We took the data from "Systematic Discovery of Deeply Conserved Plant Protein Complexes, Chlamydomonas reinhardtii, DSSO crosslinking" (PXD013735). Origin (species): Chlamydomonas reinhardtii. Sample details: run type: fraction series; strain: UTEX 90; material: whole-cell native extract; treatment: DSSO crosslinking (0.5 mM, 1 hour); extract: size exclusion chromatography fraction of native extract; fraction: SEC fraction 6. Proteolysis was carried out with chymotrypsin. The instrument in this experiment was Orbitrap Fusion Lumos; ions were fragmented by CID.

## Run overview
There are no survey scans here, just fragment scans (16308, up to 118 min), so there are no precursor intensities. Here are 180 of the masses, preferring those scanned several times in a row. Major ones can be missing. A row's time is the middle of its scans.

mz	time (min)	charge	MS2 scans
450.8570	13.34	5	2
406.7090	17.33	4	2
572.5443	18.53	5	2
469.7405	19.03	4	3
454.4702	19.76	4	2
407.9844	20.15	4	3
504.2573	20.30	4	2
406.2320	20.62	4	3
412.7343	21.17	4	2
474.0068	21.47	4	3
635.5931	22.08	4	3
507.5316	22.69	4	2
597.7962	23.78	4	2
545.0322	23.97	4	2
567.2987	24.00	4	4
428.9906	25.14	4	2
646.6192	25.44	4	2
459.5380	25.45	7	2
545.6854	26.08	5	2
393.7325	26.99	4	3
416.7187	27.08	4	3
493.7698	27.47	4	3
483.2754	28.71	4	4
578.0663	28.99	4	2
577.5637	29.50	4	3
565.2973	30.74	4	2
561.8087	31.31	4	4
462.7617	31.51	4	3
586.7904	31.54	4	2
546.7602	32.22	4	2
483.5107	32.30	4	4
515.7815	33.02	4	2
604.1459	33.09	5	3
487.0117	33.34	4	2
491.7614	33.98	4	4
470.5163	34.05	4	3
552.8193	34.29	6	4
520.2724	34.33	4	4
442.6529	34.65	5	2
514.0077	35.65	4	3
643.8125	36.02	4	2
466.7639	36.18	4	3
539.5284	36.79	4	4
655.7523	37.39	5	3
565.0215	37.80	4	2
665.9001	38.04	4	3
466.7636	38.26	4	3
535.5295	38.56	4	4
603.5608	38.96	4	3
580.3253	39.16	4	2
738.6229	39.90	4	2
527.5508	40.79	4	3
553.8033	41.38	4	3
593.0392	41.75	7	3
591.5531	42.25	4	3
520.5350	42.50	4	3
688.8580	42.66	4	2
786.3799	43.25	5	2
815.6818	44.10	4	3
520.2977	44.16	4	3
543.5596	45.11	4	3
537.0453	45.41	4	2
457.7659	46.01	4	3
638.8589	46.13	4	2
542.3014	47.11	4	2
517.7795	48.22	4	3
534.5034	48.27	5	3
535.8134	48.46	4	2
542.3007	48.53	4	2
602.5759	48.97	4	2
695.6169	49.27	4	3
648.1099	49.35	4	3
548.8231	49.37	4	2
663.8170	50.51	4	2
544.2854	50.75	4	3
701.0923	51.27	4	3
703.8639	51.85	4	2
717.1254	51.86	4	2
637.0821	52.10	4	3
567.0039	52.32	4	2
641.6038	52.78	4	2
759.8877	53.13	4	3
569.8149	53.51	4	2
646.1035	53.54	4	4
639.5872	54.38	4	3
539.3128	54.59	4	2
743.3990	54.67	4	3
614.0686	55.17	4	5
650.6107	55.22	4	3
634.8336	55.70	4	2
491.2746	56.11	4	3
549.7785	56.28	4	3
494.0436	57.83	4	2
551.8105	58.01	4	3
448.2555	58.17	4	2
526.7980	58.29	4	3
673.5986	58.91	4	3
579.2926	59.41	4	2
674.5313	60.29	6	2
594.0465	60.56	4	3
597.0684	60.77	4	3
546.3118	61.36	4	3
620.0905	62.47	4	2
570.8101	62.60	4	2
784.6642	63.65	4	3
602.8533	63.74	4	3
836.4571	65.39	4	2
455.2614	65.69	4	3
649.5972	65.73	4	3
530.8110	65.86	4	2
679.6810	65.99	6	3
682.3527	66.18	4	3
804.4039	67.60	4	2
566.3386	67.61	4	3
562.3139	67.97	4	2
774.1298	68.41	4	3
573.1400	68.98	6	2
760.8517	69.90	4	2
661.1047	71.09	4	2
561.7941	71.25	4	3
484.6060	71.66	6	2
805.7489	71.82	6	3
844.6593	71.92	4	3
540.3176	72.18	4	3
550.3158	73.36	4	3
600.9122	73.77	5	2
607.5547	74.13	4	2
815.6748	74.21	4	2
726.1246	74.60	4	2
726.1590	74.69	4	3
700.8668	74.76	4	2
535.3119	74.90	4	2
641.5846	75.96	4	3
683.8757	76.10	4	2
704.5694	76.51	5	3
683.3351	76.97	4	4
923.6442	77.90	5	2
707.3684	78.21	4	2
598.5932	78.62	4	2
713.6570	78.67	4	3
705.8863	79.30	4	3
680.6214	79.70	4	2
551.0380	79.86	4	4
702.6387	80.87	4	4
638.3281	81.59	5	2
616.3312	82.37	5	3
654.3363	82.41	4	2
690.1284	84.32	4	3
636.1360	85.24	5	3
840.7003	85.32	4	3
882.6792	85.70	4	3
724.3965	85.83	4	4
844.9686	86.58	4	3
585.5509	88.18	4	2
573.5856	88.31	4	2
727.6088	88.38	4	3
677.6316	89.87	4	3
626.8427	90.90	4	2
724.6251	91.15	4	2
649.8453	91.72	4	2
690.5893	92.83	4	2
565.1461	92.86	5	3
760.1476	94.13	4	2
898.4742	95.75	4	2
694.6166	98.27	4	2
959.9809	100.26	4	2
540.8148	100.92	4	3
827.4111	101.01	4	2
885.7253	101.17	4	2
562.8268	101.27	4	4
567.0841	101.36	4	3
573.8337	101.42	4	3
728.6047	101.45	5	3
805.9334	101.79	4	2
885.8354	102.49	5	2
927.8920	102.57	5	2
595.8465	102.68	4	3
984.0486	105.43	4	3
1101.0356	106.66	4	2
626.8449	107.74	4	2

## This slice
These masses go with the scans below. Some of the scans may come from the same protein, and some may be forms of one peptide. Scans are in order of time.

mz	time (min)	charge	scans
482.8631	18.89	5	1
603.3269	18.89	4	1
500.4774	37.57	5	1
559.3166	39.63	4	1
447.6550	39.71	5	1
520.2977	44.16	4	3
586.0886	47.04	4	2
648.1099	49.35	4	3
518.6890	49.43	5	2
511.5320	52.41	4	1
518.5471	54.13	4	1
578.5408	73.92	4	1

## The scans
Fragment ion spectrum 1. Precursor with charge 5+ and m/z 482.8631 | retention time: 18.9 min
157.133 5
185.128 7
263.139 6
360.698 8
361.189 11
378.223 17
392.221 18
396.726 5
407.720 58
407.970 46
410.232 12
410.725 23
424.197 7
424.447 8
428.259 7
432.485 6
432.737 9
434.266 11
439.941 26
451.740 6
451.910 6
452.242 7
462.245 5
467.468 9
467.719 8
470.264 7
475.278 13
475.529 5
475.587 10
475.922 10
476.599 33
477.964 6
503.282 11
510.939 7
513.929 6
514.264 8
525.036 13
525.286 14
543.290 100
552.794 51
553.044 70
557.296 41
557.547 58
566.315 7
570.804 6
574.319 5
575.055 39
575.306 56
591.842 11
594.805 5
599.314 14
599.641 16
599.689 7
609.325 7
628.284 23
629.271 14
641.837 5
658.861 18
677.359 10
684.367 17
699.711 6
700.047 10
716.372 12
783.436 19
Candidates, best first:
1. LAENAGKVPVGSNPRAM(+15.99)KNAEKL: 0.90
Source protein: Large ribosomal subunit protein bL28c (CHLRE_06g265800v5, A8HWS8)
Ions assigned:
157.133 5 a2
185.128 7 b2
263.139 6 unassigned
360.698 8 unassigned
361.189 11 unassigned
378.223 17 unassigned
392.221 18 b8(2+)
396.726 5 unassigned
407.720 58 unassigned
407.970 46 unassigned
410.232 12 unassigned
410.725 23 unassigned
424.197 7 unassigned
424.447 8 unassigned
428.259 7 unassigned
432.485 6 unassigned
432.737 9 unassigned
434.266 11 unassigned
439.941 26 unassigned
451.740 6 y8-H2O(2+)
451.910 6 unassigned
452.242 7 unassigned
462.245 5 unassigned
467.468 9 unassigned
467.719 8 unassigned
470.264 7 unassigned
475.278 13 unassigned
475.529 5 unassigned
475.587 10 unassigned
475.922 10 unassigned
476.599 33 unassigned
477.964 6 unassigned
503.282 11 unassigned
510.939 7 y14(3+)
513.929 6 unassigned
514.264 8 unassigned
525.036 13 unassigned
525.286 14 unassigned
543.290 100 y15(3+)
552.794 51 unassigned
553.044 70 unassigned
557.296 41 y5-NH3
557.547 58 unassigned
566.315 7 unassigned
570.804 6 unassigned
574.319 5 y5
575.055 39 unassigned
575.306 56 unassigned
591.842 11 unassigned
594.805 5 unassigned
599.314 14 unassigned
599.641 16 unassigned
599.689 7 unassigned
609.325 7 unassigned
628.284 23 unassigned
629.271 14 unassigned
641.837 5 unassigned
658.861 18 unassigned
677.359 10 unassigned
684.367 17 b7
699.711 6 y20(3+)
700.047 10 y20(3+) isotope
716.372 12 y13(2+)
783.436 19 b8

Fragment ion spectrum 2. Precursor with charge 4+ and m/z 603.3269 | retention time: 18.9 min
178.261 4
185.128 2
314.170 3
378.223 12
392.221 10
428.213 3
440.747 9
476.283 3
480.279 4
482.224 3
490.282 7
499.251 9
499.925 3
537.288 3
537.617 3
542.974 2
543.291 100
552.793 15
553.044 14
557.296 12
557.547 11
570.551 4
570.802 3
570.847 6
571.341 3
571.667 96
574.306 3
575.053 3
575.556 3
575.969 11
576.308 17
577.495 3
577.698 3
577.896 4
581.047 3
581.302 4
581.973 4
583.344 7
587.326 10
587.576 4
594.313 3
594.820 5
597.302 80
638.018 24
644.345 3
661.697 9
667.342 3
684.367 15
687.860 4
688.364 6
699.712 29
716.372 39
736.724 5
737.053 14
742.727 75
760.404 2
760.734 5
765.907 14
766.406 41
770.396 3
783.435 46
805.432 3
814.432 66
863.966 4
The same neutral mass as scan 1, at another charge and at about the same time. The peaks in common include that scan's b2, b7, b8, b8(2+), y13(2+), y15(3+) and y20(3+).
Candidates, best first:
1. LAENAGKVPVGSNPRAM(+15.99)KNAEKL: 0.98
Source protein: Large ribosomal subunit protein bL28c (CHLRE_06g265800v5, A8HWS8)
Ions assigned:
178.261 4 unassigned
185.128 2 b2
314.170 3 b3
378.223 12 unassigned
392.221 10 b8(2+)
428.213 3 b4
440.747 9 b9(2+)
476.283 3 unassigned
480.279 4 unassigned
482.224 3 b5-NH3
490.282 7 b10(2+)
499.251 9 b5
499.925 3 unassigned
537.288 3 unassigned
537.617 3 unassigned
542.974 2 unassigned
543.291 100 y15(3+)
552.793 15 unassigned
553.044 14 unassigned
557.296 12 y5-NH3
557.547 11 unassigned
570.551 4 unassigned
570.802 3 unassigned
570.847 6 unassigned
571.341 3 unassigned
571.667 96 unassigned
574.306 3 unassigned
575.053 3 y22(4+)
575.556 3 unassigned
575.969 11 unassigned
576.308 17 y16(3+)
577.495 3 unassigned
577.698 3 unassigned
577.896 4 unassigned
581.047 3 unassigned
581.302 4 unassigned
581.973 4 unassigned
583.344 7 unassigned
587.326 10 y10(2+)
587.576 4 unassigned
594.313 3 unassigned
594.820 5 unassigned
597.302 80 unassigned
638.018 24 y18(3+)
644.345 3 y11(2+)
661.697 9 y19(3+)
667.342 3 b7-NH3
684.367 15 b7
687.860 4 y12(2+)
688.364 6 y12(2+) isotope
699.712 29 y20(3+)
716.372 39 y13(2+)
736.724 5 unassigned
737.053 14 unassigned
742.727 75 y21(3+)
760.404 2 b22(3+)
760.734 5 b22(3+) isotope
765.907 14 y14(2+)
766.406 41 y22(3+)
770.396 3 unassigned
783.435 46 b8
805.432 3 y15-H2O(2+)
814.432 66 y15(2+)
863.966 4 y16(2+)

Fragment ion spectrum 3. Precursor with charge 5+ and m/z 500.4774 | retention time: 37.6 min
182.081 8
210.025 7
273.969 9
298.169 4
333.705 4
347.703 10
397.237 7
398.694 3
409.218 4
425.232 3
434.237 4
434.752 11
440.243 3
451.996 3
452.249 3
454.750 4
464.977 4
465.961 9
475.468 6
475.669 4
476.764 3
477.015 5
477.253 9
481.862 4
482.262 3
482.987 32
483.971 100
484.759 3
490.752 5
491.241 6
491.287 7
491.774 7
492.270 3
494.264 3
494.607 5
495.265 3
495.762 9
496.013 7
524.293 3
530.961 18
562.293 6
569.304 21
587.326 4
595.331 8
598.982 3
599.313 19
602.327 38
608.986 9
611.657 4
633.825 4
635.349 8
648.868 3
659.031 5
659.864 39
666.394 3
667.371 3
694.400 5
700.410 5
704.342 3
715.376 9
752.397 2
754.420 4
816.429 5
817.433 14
Candidates, best first:
1. AGRAPAAVVDPLAPEEEGRRARPL: 0.60
Source protein: Uncharacterized protein (CHLRE_01g025400v5, A0A2K3E6E5), if the peptide is right
Ions assigned:
182.081 8 unassigned
210.025 7 unassigned
273.969 9 unassigned
298.169 4 b7(2+)
333.705 4 unassigned
347.703 10 b8(2+)
397.237 7 b9(2+)
398.694 3 unassigned
409.218 4 unassigned
425.232 3 unassigned
434.237 4 unassigned
434.752 11 unassigned
440.243 3 unassigned
451.996 3 unassigned
452.249 3 unassigned
454.750 4 b10(2+)
464.977 4 unassigned
465.961 9 unassigned
475.468 6 unassigned
475.669 4 unassigned
476.764 3 unassigned
477.015 5 unassigned
477.253 9 unassigned
481.862 4 unassigned
482.262 3 unassigned
482.987 32 unassigned
483.971 100 unassigned
484.759 3 unassigned
490.752 5 unassigned
491.241 6 unassigned
491.287 7 unassigned
491.774 7 unassigned
492.270 3 unassigned
494.264 3 unassigned
494.607 5 unassigned
495.265 3 unassigned
495.762 9 unassigned
496.013 7 unassigned
524.293 3 b6
530.961 18 y14(3+)
562.293 6 unassigned
569.304 21 y15(3+)
587.326 4 unassigned
595.331 8 b7
598.982 3 unassigned
599.313 19 unassigned
602.327 38 y16(3+)
608.986 9 unassigned
611.657 4 unassigned
633.825 4 unassigned
635.349 8 y17(3+)
648.868 3 unassigned
659.031 5 y18(3+)
659.864 39 unassigned
666.394 3 unassigned
667.371 3 unassigned
694.400 5 b8
700.410 5 unassigned
704.342 3 unassigned
715.376 9 unassigned
752.397 2 unassigned
754.420 4 unassigned
816.429 5 unassigned
817.433 14 unassigned

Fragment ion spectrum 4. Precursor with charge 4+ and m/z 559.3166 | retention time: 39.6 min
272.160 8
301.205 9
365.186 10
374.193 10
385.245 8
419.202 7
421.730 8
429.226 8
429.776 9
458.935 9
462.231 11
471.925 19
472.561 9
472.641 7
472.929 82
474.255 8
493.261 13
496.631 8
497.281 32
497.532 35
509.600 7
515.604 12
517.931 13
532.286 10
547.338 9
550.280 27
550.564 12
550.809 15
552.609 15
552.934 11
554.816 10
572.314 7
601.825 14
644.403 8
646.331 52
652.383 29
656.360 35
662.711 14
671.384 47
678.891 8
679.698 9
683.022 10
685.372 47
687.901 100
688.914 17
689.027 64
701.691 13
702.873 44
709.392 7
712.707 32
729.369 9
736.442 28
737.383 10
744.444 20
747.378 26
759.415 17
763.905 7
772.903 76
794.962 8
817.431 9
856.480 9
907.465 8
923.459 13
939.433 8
Candidates, best first:
1. RFDLNTLASTKEKEAKKAAL: 0.90
Source protein: Oxygen-evolving enhancer protein 3, chloroplastic (PSBQ, P12852)
Ions assigned:
272.160 8 LAS internal
301.205 9 y6(2+)
365.186 10 b6-H2O(2+)
374.193 10 b6(2+)
385.245 8 y4-NH3
419.202 7 b3
421.730 8 b7-H2O(2+)
429.226 8 unassigned
429.776 9 y8(2+)
458.935 9 y13(3+)
462.231 11 unassigned
471.925 19 unassigned
472.561 9 unassigned
472.641 7 unassigned
472.929 82 unassigned
474.255 8 unassigned
493.261 13 unassigned
496.631 8 y14(3+)
497.281 32 unassigned
497.532 35 unassigned
509.600 7 unassigned
515.604 12 unassigned
517.931 13 unassigned
532.286 10 b4
547.338 9 unassigned
550.280 27 unassigned
550.564 12 unassigned
550.809 15 unassigned
552.609 15 unassigned
552.934 11 unassigned
554.816 10 prec-H2O(4+)
572.314 7 unassigned
601.825 14 unassigned
644.403 8 unassigned
646.331 52 b5
652.383 29 y12(2+)
656.360 35 unassigned
662.711 14 unassigned
671.384 47 unassigned
678.891 8 y13-H2O(2+)
679.698 9 unassigned
683.022 10 unassigned
685.372 47 unassigned
687.901 100 y13(2+)
688.914 17 unassigned
689.027 64 unassigned
701.691 13 unassigned
702.873 44 unassigned
709.392 7 unassigned
712.707 32 unassigned
729.369 9 b6-H2O
736.442 28 unassigned
737.383 10 unassigned
744.444 20 y14(2+)
747.378 26 b6
759.415 17 unassigned
763.905 7 unassigned
772.903 76 unassigned
794.962 8 y15(2+)
817.431 9 b14(2+)
856.480 9 unassigned
907.465 8 unassigned
923.459 13 unassigned
939.433 8 unassigned

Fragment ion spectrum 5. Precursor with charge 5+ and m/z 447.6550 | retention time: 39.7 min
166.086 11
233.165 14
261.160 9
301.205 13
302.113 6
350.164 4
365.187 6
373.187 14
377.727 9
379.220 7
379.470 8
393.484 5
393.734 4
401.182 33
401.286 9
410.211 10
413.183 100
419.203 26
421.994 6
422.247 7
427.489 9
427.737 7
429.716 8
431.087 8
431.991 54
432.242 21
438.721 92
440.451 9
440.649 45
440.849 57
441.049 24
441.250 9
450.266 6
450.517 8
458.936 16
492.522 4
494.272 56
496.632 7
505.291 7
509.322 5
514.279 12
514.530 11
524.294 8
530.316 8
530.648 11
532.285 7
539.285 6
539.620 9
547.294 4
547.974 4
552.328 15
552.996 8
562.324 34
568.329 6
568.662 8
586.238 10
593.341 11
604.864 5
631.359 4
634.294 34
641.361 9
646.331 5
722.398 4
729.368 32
The same neutral mass as scan 4, in a different charge state and at about the same time. Shared peaks include scan 4's b3, b4, b5, y6(2+), y13(3+) and y14(3+).
Candidates, best first:
1. RFDLNTLASTKEKEAKKAAL: 0.80
Source protein: Oxygen-evolving enhancer protein 3, chloroplastic (PSBQ, P12852), if the peptide is right
Ions assigned:
166.086 11 unassigned
233.165 14 unassigned
261.160 9 unassigned
301.205 13 y6(2+)
302.113 6 unassigned
350.164 4 unassigned
365.187 6 b6-H2O(2+)
373.187 14 unassigned
377.727 9 unassigned
379.220 7 unassigned
379.470 8 unassigned
393.484 5 unassigned
393.734 4 unassigned
401.182 33 unassigned
401.286 9 unassigned
410.211 10 unassigned
413.183 100 unassigned
419.203 26 b3
421.994 6 unassigned
422.247 7 unassigned
427.489 9 unassigned
427.737 7 unassigned
429.716 8 unassigned
431.087 8 unassigned
431.991 54 unassigned
432.242 21 unassigned
438.721 92 unassigned
440.451 9 unassigned
440.649 45 unassigned
440.849 57 unassigned
441.049 24 unassigned
441.250 9 unassigned
450.266 6 unassigned
450.517 8 unassigned
458.936 16 y13(3+)
492.522 4 unassigned
494.272 56 unassigned
496.632 7 y14(3+)
505.291 7 unassigned
509.322 5 unassigned
514.279 12 b4-H2O
514.530 11 unassigned
524.294 8 unassigned
530.316 8 y15(3+)
530.648 11 y15(3+) isotope
532.285 7 b4
539.285 6 unassigned
539.620 9 unassigned
547.294 4 unassigned
547.974 4 unassigned
552.328 15 unassigned
552.996 8 unassigned
562.324 34 unassigned
568.329 6 y16(3+)
568.662 8 y16(3+) isotope
586.238 10 unassigned
593.341 11 unassigned
604.864 5 unassigned
631.359 4 unassigned
634.294 34 unassigned
641.361 9 unassigned
646.331 5 b5
722.398 4 unassigned
729.368 32 b6-H2O

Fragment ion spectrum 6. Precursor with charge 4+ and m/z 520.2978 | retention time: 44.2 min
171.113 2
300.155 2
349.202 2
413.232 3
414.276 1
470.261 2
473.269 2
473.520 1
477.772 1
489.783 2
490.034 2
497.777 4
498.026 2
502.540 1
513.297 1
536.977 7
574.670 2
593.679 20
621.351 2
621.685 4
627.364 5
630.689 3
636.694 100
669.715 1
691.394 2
Candidates, best first:
1. AVEGIARQPEAEGKIRGALL: 0.90
Source protein: ATP synthase subunit c, chloroplastic (atpH, Q37304)
Ions assigned:
171.113 2 b2
300.155 2 b3
349.202 2 b7(2+)
413.232 3 b8(2+)
414.276 1 y8(2+)
470.261 2 b5
473.269 2 unassigned
473.520 1 unassigned
477.772 1 y18(4+)
489.783 2 unassigned
490.034 2 unassigned
497.777 4 unassigned
498.026 2 unassigned
502.540 1 y19(4+)
513.297 1 y14(3+)
536.977 7 y15(3+)
574.670 2 y16(3+)
593.679 20 y17(3+)
621.351 2 unassigned
621.685 4 unassigned
627.364 5 y12(2+)
630.689 3 unassigned
636.694 100 y18(3+)
669.715 1 y19(3+)
691.394 2 y13(2+)

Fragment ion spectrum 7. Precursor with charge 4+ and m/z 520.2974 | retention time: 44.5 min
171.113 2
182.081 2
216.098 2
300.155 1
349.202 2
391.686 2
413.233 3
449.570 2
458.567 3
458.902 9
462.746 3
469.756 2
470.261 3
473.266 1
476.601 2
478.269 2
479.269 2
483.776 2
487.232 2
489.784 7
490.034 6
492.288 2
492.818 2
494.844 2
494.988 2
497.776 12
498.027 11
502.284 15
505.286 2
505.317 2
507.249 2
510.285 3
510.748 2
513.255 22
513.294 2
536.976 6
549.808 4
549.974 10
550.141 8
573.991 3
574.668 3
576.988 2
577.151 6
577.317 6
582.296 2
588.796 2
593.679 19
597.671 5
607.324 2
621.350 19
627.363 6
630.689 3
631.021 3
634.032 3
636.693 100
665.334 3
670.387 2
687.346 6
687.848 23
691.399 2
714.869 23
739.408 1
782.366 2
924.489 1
The same precursor as scan 6 and at about the same time. Shared peaks include that scan's b8(2+), y12(2+), y13(2+), y14(3+), y15(3+), y16(3+), y17(3+) and y18(3+).
Candidates, best first:
1. AVEGIARQPEAEGKIRGALL: 0.90
Source protein: ATP synthase subunit c, chloroplastic (atpH, Q37304)
Ions assigned:
171.113 2 b2
182.081 2 unassigned
216.098 2 unassigned
300.155 1 b3
349.202 2 b7(2+)
391.686 2 unassigned
413.233 3 b8(2+)
449.570 2 unassigned
458.567 3 unassigned
458.902 9 unassigned
462.746 3 unassigned
469.756 2 unassigned
470.261 3 b5
473.266 1 unassigned
476.601 2 unassigned
478.269 2 unassigned
479.269 2 unassigned
483.776 2 unassigned
487.232 2 unassigned
489.784 7 unassigned
490.034 6 unassigned
492.288 2 unassigned
492.818 2 unassigned
494.844 2 unassigned
494.988 2 unassigned
497.776 12 unassigned
498.027 11 unassigned
502.284 15 unassigned
505.286 2 unassigned
505.317 2 unassigned
507.249 2 unassigned
510.285 3 unassigned
510.748 2 unassigned
513.255 22 unassigned
513.294 2 y14(3+)
536.976 6 y15(3+)
549.808 4 unassigned
549.974 10 unassigned
550.141 8 unassigned
573.991 3 unassigned
574.668 3 y16(3+)
576.988 2 unassigned
577.151 6 unassigned
577.317 6 unassigned
582.296 2 unassigned
588.796 2 unassigned
593.679 19 y17(3+)
597.671 5 unassigned
607.324 2 unassigned
621.350 19 unassigned
627.363 6 y12(2+)
630.689 3 unassigned
631.021 3 unassigned
634.032 3 unassigned
636.693 100 y18(3+)
665.334 3 unassigned
670.387 2 unassigned
687.346 6 unassigned
687.848 23 unassigned
691.399 2 y13(2+)
714.869 23 unassigned
739.408 1 unassigned
782.366 2 unassigned
924.489 1 unassigned

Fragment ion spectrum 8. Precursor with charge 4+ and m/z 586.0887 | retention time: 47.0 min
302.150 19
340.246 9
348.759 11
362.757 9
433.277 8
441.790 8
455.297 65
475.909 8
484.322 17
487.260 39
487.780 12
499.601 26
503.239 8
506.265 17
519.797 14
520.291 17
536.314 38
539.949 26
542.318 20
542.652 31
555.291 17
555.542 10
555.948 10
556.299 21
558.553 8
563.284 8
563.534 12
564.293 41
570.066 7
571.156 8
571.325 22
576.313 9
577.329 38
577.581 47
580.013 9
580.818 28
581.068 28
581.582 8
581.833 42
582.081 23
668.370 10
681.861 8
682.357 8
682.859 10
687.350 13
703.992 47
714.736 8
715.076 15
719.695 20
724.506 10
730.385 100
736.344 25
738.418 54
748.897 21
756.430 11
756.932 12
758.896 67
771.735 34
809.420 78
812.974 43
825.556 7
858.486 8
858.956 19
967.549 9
Candidates, best first:
1. KAAKILVTGPGQGRESAIREIF: 0.90
Source protein: Small ribosomal subunit protein uS11c (rps11, Q7YKX3)
Ions assigned:
302.150 19 unassigned
340.246 9 unassigned
348.759 11 unassigned
362.757 9 b7(2+)
433.277 8 b9-NH3(2+)
441.790 8 b9(2+)
455.297 65 unassigned
475.909 8 unassigned
484.322 17 unassigned
487.260 39 y13(3+)
487.780 12 unassigned
499.601 26 unassigned
503.239 8 unassigned
506.265 17 y14(3+)
519.797 14 unassigned
520.291 17 unassigned
536.314 38 unassigned
539.949 26 y15(3+)
542.318 20 unassigned
542.652 31 unassigned
555.291 17 unassigned
555.542 10 unassigned
555.948 10 unassigned
556.299 21 unassigned
558.553 8 unassigned
563.284 8 unassigned
563.534 12 unassigned
564.293 41 unassigned
570.066 7 unassigned
571.156 8 unassigned
571.325 22 unassigned
576.313 9 unassigned
577.329 38 unassigned
577.581 47 unassigned
580.013 9 unassigned
580.818 28 unassigned
581.068 28 unassigned
581.582 8 prec-H2O(4+)
581.833 42 prec-NH3(4+)
582.081 23 prec-NH3(4+) isotope
668.370 10 unassigned
681.861 8 y12(2+)
682.357 8 y12(2+) isotope
682.859 10 y12(2+) 2nd isotope
687.350 13 unassigned
703.992 47 unassigned
714.736 8 y20(3+)
715.076 15 y20(3+) isotope
719.695 20 unassigned
724.506 10 b7
730.385 100 y13(2+)
736.344 25 unassigned
738.418 54 y21(3+)
748.897 21 unassigned
756.430 11 unassigned
756.932 12 unassigned
758.896 67 y14(2+)
771.735 34 unassigned
809.420 78 y15(2+)
812.974 43 unassigned
825.556 7 b8
858.486 8 unassigned
858.956 19 y16(2+)
967.549 9 unassigned

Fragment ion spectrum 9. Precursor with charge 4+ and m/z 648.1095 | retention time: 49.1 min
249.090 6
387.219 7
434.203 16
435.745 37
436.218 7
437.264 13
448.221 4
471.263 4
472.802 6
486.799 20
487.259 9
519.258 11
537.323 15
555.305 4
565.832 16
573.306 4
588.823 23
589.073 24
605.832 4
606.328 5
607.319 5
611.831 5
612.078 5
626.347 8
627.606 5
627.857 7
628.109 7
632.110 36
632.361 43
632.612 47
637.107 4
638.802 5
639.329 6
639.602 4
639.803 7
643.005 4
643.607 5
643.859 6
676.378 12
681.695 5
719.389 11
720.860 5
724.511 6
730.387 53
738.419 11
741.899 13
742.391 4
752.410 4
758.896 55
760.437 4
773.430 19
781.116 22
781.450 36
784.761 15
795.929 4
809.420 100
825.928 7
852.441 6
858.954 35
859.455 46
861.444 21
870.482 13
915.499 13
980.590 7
Compared with scan 8, this peptide measures about 248.08 Da heavier. Shared peaks include that scan's y13(2+), y13(3+), y14(2+), y15(2+), y16(2+) and y21(3+). Shifted by that mass, divided by the ion's charge: that scan's b7(2+) to 486.799 (b9(2+) here), b9(2+) to 565.832 (b11(2+) here).
Candidates, best first:
1. TM(+15.99)KAAKILVTGPGQGRESAIREIF: 0.90
Source protein: Small ribosomal subunit protein uS11c (rps11, Q7YKX3)
Ions assigned:
249.090 6 b2
387.219 7 unassigned
434.203 16 unassigned
435.745 37 unassigned
436.218 7 unassigned
437.264 13 b8(2+)
448.221 4 b4
471.263 4 unassigned
472.802 6 unassigned
486.799 20 b9(2+)
487.259 9 y13(3+)
519.258 11 b5
537.323 15 b10(2+)
555.305 4 unassigned
565.832 16 b11(2+)
573.306 4 unassigned
588.823 23 unassigned
589.073 24 unassigned
605.832 4 unassigned
606.328 5 unassigned
607.319 5 unassigned
611.831 5 unassigned
612.078 5 unassigned
626.347 8 unassigned
627.606 5 unassigned
627.857 7 unassigned
628.109 7 unassigned
632.110 36 prec-CH4SO(4+)
632.361 43 prec-CH4SO(4+) isotope
632.612 47 prec-CH4SO(4+) 2nd isotope
637.107 4 unassigned
638.802 5 unassigned
639.329 6 unassigned
639.602 4 unassigned
639.803 7 unassigned
643.005 4 unassigned
643.607 5 prec-H2O(4+)
643.859 6 prec-NH3(4+)
676.378 12 unassigned
681.695 5 unassigned
719.389 11 unassigned
720.860 5 unassigned
724.511 6 unassigned
730.387 53 y13(2+)
738.419 11 y21(3+)
741.899 13 unassigned
742.391 4 unassigned
752.410 4 unassigned
758.896 55 y14(2+)
760.437 4 b7
773.430 19 unassigned
781.116 22 y22(3+)
781.450 36 y22(3+) isotope
784.761 15 unassigned
795.929 4 unassigned
809.420 100 y15(2+)
825.928 7 unassigned
852.441 6 unassigned
858.954 35 y16(2+)
859.455 46 y16(2+) isotope
861.444 21 unassigned
870.482 13 unassigned
915.499 13 y17(2+)
980.590 7 unassigned

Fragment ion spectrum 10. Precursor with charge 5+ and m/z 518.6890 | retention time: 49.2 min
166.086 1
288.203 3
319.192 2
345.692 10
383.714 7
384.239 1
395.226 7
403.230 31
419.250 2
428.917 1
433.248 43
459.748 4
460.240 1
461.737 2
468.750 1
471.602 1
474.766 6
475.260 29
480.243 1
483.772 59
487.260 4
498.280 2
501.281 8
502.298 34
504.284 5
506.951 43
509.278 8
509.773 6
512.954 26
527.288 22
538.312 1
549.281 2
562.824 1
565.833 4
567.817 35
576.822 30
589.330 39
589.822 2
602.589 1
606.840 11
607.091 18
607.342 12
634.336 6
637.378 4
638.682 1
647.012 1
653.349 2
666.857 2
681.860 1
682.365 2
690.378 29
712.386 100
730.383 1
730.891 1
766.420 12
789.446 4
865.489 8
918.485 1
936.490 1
The same neutral mass as scan 9, in a different charge state and at about the same time. The peaks in common include that scan's b11(2+), y13(2+) and y13(3+).
Candidates, best first:
1. TM(+15.99)KAAKILVTGPGQGRESAIREIF: 0.60
Source protein: Small ribosomal subunit protein uS11c (rps11, Q7YKX3), if the peptide is right
Ions assigned:
166.086 1 y1
288.203 3 unassigned
319.192 2 unassigned
345.692 10 unassigned
383.714 7 unassigned
384.239 1 unassigned
395.226 7 unassigned
403.230 31 unassigned
419.250 2 unassigned
428.917 1 b13(3+)
433.248 43 unassigned
459.748 4 unassigned
460.240 1 unassigned
461.737 2 unassigned
468.750 1 unassigned
471.602 1 b14(3+)
474.766 6 unassigned
475.260 29 unassigned
480.243 1 unassigned
483.772 59 unassigned
487.260 4 y13(3+)
498.280 2 unassigned
501.281 8 unassigned
502.298 34 unassigned
504.284 5 unassigned
506.951 43 unassigned
509.278 8 unassigned
509.773 6 unassigned
512.954 26 unassigned
527.288 22 unassigned
538.312 1 unassigned
549.281 2 unassigned
562.824 1 unassigned
565.833 4 b11(2+)
567.817 35 unassigned
576.822 30 unassigned
589.330 39 unassigned
589.822 2 unassigned
602.589 1 unassigned
606.840 11 unassigned
607.091 18 unassigned
607.342 12 unassigned
634.336 6 unassigned
637.378 4 unassigned
638.682 1 unassigned
647.012 1 unassigned
653.349 2 y11(2+)
666.857 2 unassigned
681.860 1 y12(2+)
682.365 2 y12(2+) isotope
690.378 29 unassigned
712.386 100 unassigned
730.383 1 y13(2+)
730.891 1 y13(2+) isotope
766.420 12 unassigned
789.446 4 unassigned
865.489 8 unassigned
918.485 1 unassigned
936.490 1 unassigned

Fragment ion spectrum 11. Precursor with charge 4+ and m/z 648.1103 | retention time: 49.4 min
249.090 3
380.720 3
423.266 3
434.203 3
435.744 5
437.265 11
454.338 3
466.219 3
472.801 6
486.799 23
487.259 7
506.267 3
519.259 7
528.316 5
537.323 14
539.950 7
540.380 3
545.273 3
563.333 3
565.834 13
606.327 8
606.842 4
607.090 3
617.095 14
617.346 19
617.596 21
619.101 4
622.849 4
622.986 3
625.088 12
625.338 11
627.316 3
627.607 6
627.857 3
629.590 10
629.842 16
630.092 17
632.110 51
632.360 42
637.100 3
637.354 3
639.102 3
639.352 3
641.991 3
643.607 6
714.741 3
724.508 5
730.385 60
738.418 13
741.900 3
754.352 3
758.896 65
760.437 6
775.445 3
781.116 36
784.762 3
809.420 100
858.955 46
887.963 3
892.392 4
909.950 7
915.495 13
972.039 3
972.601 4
Same precursor as scan 9 and at about the same time. Shared peaks include that scan's y13(2+), y13(3+), y14(2+), y15(2+), y16(2+), y17(2+), y21(3+) and y22(3+).
Candidates, best first:
1. TM(+15.99)KAAKILVTGPGQGRESAIREIF: 0.90
Source protein: Small ribosomal subunit protein uS11c (rps11, Q7YKX3)
Ions assigned:
249.090 3 b2
380.720 3 b7(2+)
423.266 3 unassigned
434.203 3 unassigned
435.744 5 unassigned
437.265 11 b8(2+)
454.338 3 KILV internal
466.219 3 unassigned
472.801 6 unassigned
486.799 23 b9(2+)
487.259 7 y13(3+)
506.267 3 y14(3+)
519.259 7 b5
528.316 5 b10-H2O(2+)
537.323 14 b10(2+)
539.950 7 y15(3+)
540.380 3 unassigned
545.273 3 unassigned
563.333 3 unassigned
565.834 13 b11(2+)
606.327 8 unassigned
606.842 4 unassigned
607.090 3 unassigned
617.095 14 unassigned
617.346 19 unassigned
617.596 21 unassigned
619.101 4 unassigned
622.849 4 y23(4+)
622.986 3 unassigned
625.088 12 unassigned
625.338 11 unassigned
627.316 3 unassigned
627.607 6 unassigned
627.857 3 unassigned
629.590 10 unassigned
629.842 16 unassigned
630.092 17 unassigned
632.110 51 prec-CH4SO(4+)
632.360 42 prec-CH4SO(4+) isotope
637.100 3 unassigned
637.354 3 unassigned
639.102 3 unassigned
639.352 3 unassigned
641.991 3 unassigned
643.607 6 prec-H2O(4+)
714.741 3 y20(3+)
724.508 5 unassigned
730.385 60 y13(2+)
738.418 13 y21(3+)
741.900 3 unassigned
754.352 3 unassigned
758.896 65 y14(2+)
760.437 6 b7
775.445 3 unassigned
781.116 36 y22(3+)
784.762 3 unassigned
809.420 100 y15(2+)
858.955 46 y16(2+)
887.963 3 unassigned
892.392 4 unassigned
909.950 7 unassigned
915.495 13 y17(2+)
972.039 3 y18(2+)
972.601 4 unassigned

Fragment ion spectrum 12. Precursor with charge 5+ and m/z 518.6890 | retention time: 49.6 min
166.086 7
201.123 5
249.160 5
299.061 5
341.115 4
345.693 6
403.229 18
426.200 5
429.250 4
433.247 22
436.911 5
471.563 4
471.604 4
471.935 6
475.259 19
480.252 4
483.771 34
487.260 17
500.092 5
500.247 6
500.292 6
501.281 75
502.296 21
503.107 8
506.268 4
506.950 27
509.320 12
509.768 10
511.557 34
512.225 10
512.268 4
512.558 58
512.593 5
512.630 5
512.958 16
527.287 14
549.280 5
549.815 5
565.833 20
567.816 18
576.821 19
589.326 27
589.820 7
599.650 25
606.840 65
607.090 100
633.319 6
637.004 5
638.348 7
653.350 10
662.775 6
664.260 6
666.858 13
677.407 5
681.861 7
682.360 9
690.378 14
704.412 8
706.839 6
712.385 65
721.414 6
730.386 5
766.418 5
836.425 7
Same neutral mass as scan 9, in a different charge state and at about the same time. The peaks in common include scan 9's b11(2+), y13(2+) and y13(3+).
Candidates, best first:
1. TM(+15.99)KAAKILVTGPGQGRESAIREIF: 0.90
Source protein: Small ribosomal subunit protein uS11c (rps11, Q7YKX3)
Ions assigned:
166.086 7 y1
201.123 5 unassigned
249.160 5 unassigned
299.061 5 unassigned
341.115 4 unassigned
345.693 6 unassigned
403.229 18 unassigned
426.200 5 unassigned
429.250 4 unassigned
433.247 22 unassigned
436.911 5 unassigned
471.563 4 unassigned
471.604 4 b14(3+)
471.935 6 b14(3+) isotope
475.259 19 unassigned
480.252 4 unassigned
483.771 34 unassigned
487.260 17 y13(3+)
500.092 5 unassigned
500.247 6 unassigned
500.292 6 unassigned
501.281 75 unassigned
502.296 21 unassigned
503.107 8 unassigned
506.268 4 y14(3+)
506.950 27 unassigned
509.320 12 unassigned
509.768 10 unassigned
511.557 34 unassigned
512.225 10 unassigned
512.268 4 unassigned
512.558 58 unassigned
512.593 5 unassigned
512.630 5 unassigned
512.958 16 unassigned
527.287 14 unassigned
549.280 5 unassigned
549.815 5 unassigned
565.833 20 b11(2+)
567.816 18 unassigned
576.821 19 unassigned
589.326 27 y10(2+)
589.820 7 unassigned
599.650 25 unassigned
606.840 65 unassigned
607.090 100 unassigned
633.319 6 unassigned
637.004 5 unassigned
638.348 7 b19(3+)
653.350 10 y11(2+)
662.775 6 unassigned
664.260 6 unassigned
666.858 13 unassigned
677.407 5 y5
681.861 7 y12(2+)
682.360 9 y12(2+) isotope
690.378 14 unassigned
704.412 8 unassigned
706.839 6 unassigned
712.385 65 unassigned
721.414 6 unassigned
730.386 5 y13(2+)
766.418 5 unassigned
836.425 7 unassigned

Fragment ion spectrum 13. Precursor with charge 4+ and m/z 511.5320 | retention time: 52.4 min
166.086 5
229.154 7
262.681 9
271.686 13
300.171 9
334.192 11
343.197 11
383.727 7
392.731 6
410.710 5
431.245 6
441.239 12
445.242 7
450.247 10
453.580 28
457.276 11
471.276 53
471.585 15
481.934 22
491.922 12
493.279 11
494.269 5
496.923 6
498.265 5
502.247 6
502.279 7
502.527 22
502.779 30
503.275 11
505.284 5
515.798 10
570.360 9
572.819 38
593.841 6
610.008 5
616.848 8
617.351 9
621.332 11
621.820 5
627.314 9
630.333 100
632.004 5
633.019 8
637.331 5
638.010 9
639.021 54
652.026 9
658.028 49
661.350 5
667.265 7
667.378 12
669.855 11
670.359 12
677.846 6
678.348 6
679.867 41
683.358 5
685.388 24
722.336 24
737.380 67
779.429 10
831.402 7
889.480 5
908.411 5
Candidates, best first:
1. AGSKIIDVDNSVKADRELL: 0.99
Source protein: Translocon Sec61/SecY plug domain-containing protein (CHLRE_03g171350v5, A8IEL6)
Ions assigned:
166.086 5 unassigned
229.154 7 unassigned
262.681 9 unassigned
271.686 13 unassigned
300.171 9 unassigned
334.192 11 b7-H2O(2+)
343.197 11 b7(2+)
383.727 7 b8-H2O(2+)
392.731 6 b8(2+)
410.710 5 unassigned
431.245 6 unassigned
441.239 12 b9-H2O(2+)
445.242 7 unassigned
450.247 10 b9(2+)
453.580 28 y12(3+)
457.276 11 b5
471.276 53 unassigned
471.585 15 unassigned
481.934 22 unassigned
491.922 12 y13(3+)
493.279 11 unassigned
494.269 5 unassigned
496.923 6 unassigned
498.265 5 b10-H2O(2+)
502.247 6 unassigned
502.279 7 unassigned
502.527 22 unassigned
502.779 30 unassigned
503.275 11 unassigned
505.284 5 unassigned
515.798 10 y9(2+)
570.360 9 b6
572.819 38 y10(2+)
593.841 6 unassigned
610.008 5 y16(3+)
616.848 8 unassigned
617.351 9 unassigned
621.332 11 y11-H2O(2+)
621.820 5 y11-NH3(2+)
627.314 9 unassigned
630.333 100 y11(2+)
632.004 5 unassigned
633.019 8 unassigned
637.331 5 unassigned
638.010 9 b18(3+)
639.021 54 y17(3+)
652.026 9 unassigned
658.028 49 y18(3+)
661.350 5 unassigned
667.265 7 unassigned
667.378 12 b7-H2O
669.855 11 unassigned
670.359 12 unassigned
677.846 6 unassigned
678.348 6 unassigned
679.867 41 y12(2+)
683.358 5 unassigned
685.388 24 b7
722.336 24 unassigned
737.380 67 y13(2+)
779.429 10 unassigned
831.402 7 unassigned
889.480 5 unassigned
908.411 5 unassigned

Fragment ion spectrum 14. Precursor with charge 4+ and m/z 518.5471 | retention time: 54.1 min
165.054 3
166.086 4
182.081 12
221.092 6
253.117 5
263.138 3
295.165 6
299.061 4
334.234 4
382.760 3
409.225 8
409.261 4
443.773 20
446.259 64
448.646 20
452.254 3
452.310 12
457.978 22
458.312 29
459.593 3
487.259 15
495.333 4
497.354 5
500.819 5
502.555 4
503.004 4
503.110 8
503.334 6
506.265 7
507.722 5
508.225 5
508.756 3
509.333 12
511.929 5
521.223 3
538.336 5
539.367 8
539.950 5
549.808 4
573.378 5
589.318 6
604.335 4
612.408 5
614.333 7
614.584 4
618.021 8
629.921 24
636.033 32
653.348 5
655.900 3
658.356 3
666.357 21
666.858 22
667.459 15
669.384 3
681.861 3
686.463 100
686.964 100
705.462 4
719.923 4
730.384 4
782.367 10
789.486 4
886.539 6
Compared with scan 8, the neutral mass is about 270.17 Da lighter. The peaks in common include scan 8's y12(2+), y13(2+), y13(3+), y14(3+) and y15(3+).
Candidates, best first:
1. KILVTGPGQGRESAIREIF: 0.90
Source protein: Small ribosomal subunit protein uS11c (rps11, Q7YKX3)
Ions assigned:
165.054 3 unassigned
166.086 4 y1
182.081 12 unassigned
221.092 6 unassigned
253.117 5 unassigned
263.138 3 unassigned
295.165 6 unassigned
299.061 4 unassigned
334.234 4 unassigned
382.760 3 unassigned
409.225 8 unassigned
409.261 4 unassigned
443.773 20 unassigned
446.259 64 unassigned
448.646 20 unassigned
452.254 3 unassigned
452.310 12 unassigned
457.978 22 unassigned
458.312 29 unassigned
459.593 3 unassigned
487.259 15 y13(3+)
495.333 4 unassigned
497.354 5 unassigned
500.819 5 unassigned
502.555 4 unassigned
503.004 4 unassigned
503.110 8 unassigned
503.334 6 unassigned
506.265 7 y14(3+)
507.722 5 unassigned
508.225 5 unassigned
508.756 3 unassigned
509.333 12 unassigned
511.929 5 unassigned
521.223 3 unassigned
538.336 5 unassigned
539.367 8 unassigned
539.950 5 y15(3+)
549.808 4 unassigned
573.378 5 unassigned
589.318 6 y10(2+)
604.335 4 unassigned
612.408 5 b6
614.333 7 unassigned
614.584 4 unassigned
618.021 8 unassigned
629.921 24 unassigned
636.033 32 b18(3+)
653.348 5 y11(2+)
655.900 3 unassigned
658.356 3 unassigned
666.357 21 unassigned
666.858 22 unassigned
667.459 15 unassigned
669.384 3 unassigned
681.861 3 y12(2+)
686.463 100 unassigned
686.964 100 unassigned
705.462 4 unassigned
719.923 4 unassigned
730.384 4 y13(2+)
782.367 10 unassigned
789.486 4 unassigned
886.539 6 unassigned

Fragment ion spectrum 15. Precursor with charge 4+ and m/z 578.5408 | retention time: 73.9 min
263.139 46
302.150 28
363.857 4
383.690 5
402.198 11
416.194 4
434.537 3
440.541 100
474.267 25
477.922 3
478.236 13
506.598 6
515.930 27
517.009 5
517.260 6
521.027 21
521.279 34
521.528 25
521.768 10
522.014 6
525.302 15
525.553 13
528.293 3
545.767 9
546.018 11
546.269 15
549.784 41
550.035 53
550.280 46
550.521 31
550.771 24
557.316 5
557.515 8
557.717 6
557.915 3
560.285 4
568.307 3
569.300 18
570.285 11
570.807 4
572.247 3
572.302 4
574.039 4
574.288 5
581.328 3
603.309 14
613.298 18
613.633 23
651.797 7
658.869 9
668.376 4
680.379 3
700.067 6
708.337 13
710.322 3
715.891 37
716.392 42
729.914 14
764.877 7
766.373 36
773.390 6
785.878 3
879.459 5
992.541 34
Candidates, best first:
1. DDRSVRDRGFDLIYEARDL: 0.90
Source protein: Oxygen-evolving enhancer protein 3, chloroplastic (PSBQ, P12852)
Ions assigned:
263.139 46 unassigned
302.150 28 unassigned
363.857 4 unassigned
383.690 5 y6(2+)
402.198 11 b10(3+)
416.194 4 unassigned
434.537 3 unassigned
440.541 100 b11(3+)
474.267 25 y4
477.922 3 unassigned
478.236 13 b12(3+)
506.598 6 unassigned
515.930 27 b13(3+)
517.009 5 unassigned
517.260 6 unassigned
521.027 21 y17(4+)
521.279 34 y17(4+) isotope
521.528 25 y17(4+) 2nd isotope
521.768 10 unassigned
522.014 6 unassigned
525.302 15 unassigned
525.553 13 unassigned
528.293 3 unassigned
545.767 9 unassigned
546.018 11 unassigned
546.269 15 unassigned
549.784 41 y18(4+)
550.035 53 y18(4+) isotope
550.280 46 unassigned
550.521 31 unassigned
550.771 24 unassigned
557.316 5 unassigned
557.515 8 unassigned
557.717 6 unassigned
557.915 3 unassigned
560.285 4 unassigned
568.307 3 unassigned
569.300 18 unassigned
570.285 11 b14(3+)
570.807 4 unassigned
572.247 3 unassigned
572.302 4 unassigned
574.039 4 prec-H2O(4+)
574.288 5 prec-NH3(4+)
581.328 3 unassigned
603.309 14 y5
613.298 18 b15(3+)
613.633 23 b15(3+) isotope
651.797 7 b11-NH3(2+)
658.869 9 unassigned
668.376 4 unassigned
680.379 3 unassigned
700.067 6 unassigned
708.337 13 b12-NH3(2+)
710.322 3 unassigned
715.891 37 unassigned
716.392 42 unassigned
729.914 14 unassigned
764.877 7 b13-NH3(2+)
766.373 36 y6
773.390 6 b13(2+)
785.878 3 unassigned
879.459 5 y7
992.541 34 y8

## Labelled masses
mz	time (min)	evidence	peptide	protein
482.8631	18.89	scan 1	LAENAGKVPVGSNPRAM(+15.99)KNAEKL	Large ribosomal subunit protein bL28c (A8HWS8)
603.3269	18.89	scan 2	LAENAGKVPVGSNPRAM(+15.99)KNAEKL	Large ribosomal subunit protein bL28c (A8HWS8)
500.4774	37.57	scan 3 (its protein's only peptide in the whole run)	AGRAPAAVVDPLAPEEEGRRARPL (uncertain)	Uncharacterized protein (A0A2K3E6E5), if the peptide is right (rests on one peptide)
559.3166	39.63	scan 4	RFDLNTLASTKEKEAKKAAL	PSBQ
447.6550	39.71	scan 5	RFDLNTLASTKEKEAKKAAL (uncertain)	PSBQ, if the peptide is right
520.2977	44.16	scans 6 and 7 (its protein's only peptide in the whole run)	AVEGIARQPEAEGKIRGALL	atpH (rests on one peptide)
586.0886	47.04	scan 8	KAAKILVTGPGQGRESAIREIF	rps11
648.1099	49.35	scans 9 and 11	TM(+15.99)KAAKILVTGPGQGRESAIREIF	rps11
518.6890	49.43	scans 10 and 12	TM(+15.99)KAAKILVTGPGQGRESAIREIF	rps11
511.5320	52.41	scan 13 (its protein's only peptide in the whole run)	AGSKIIDVDNSVKADRELL	Translocon Sec61/SecY plug domain-containing protein (A8IEL6) (rests on one peptide)
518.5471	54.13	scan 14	KILVTGPGQGRESAIREIF	rps11
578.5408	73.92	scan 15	DDRSVRDRGFDLIYEARDL	PSBQ

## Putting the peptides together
- Scans 4 and 15: 2 peptides of Oxygen-evolving enhancer protein 3, chloroplastic (PSBQ, P12852). These scans cover residues 59-77 and 136-155 of its 199 residues. Scan 5 may belong here too.
- Scans 8, 9, 11, 12 and 14: 3 peptides of Small ribosomal subunit protein uS11c (rps11, Q7YKX3). These scans cover residues 79-102 of its 130 residues. Scan 10 may belong here too.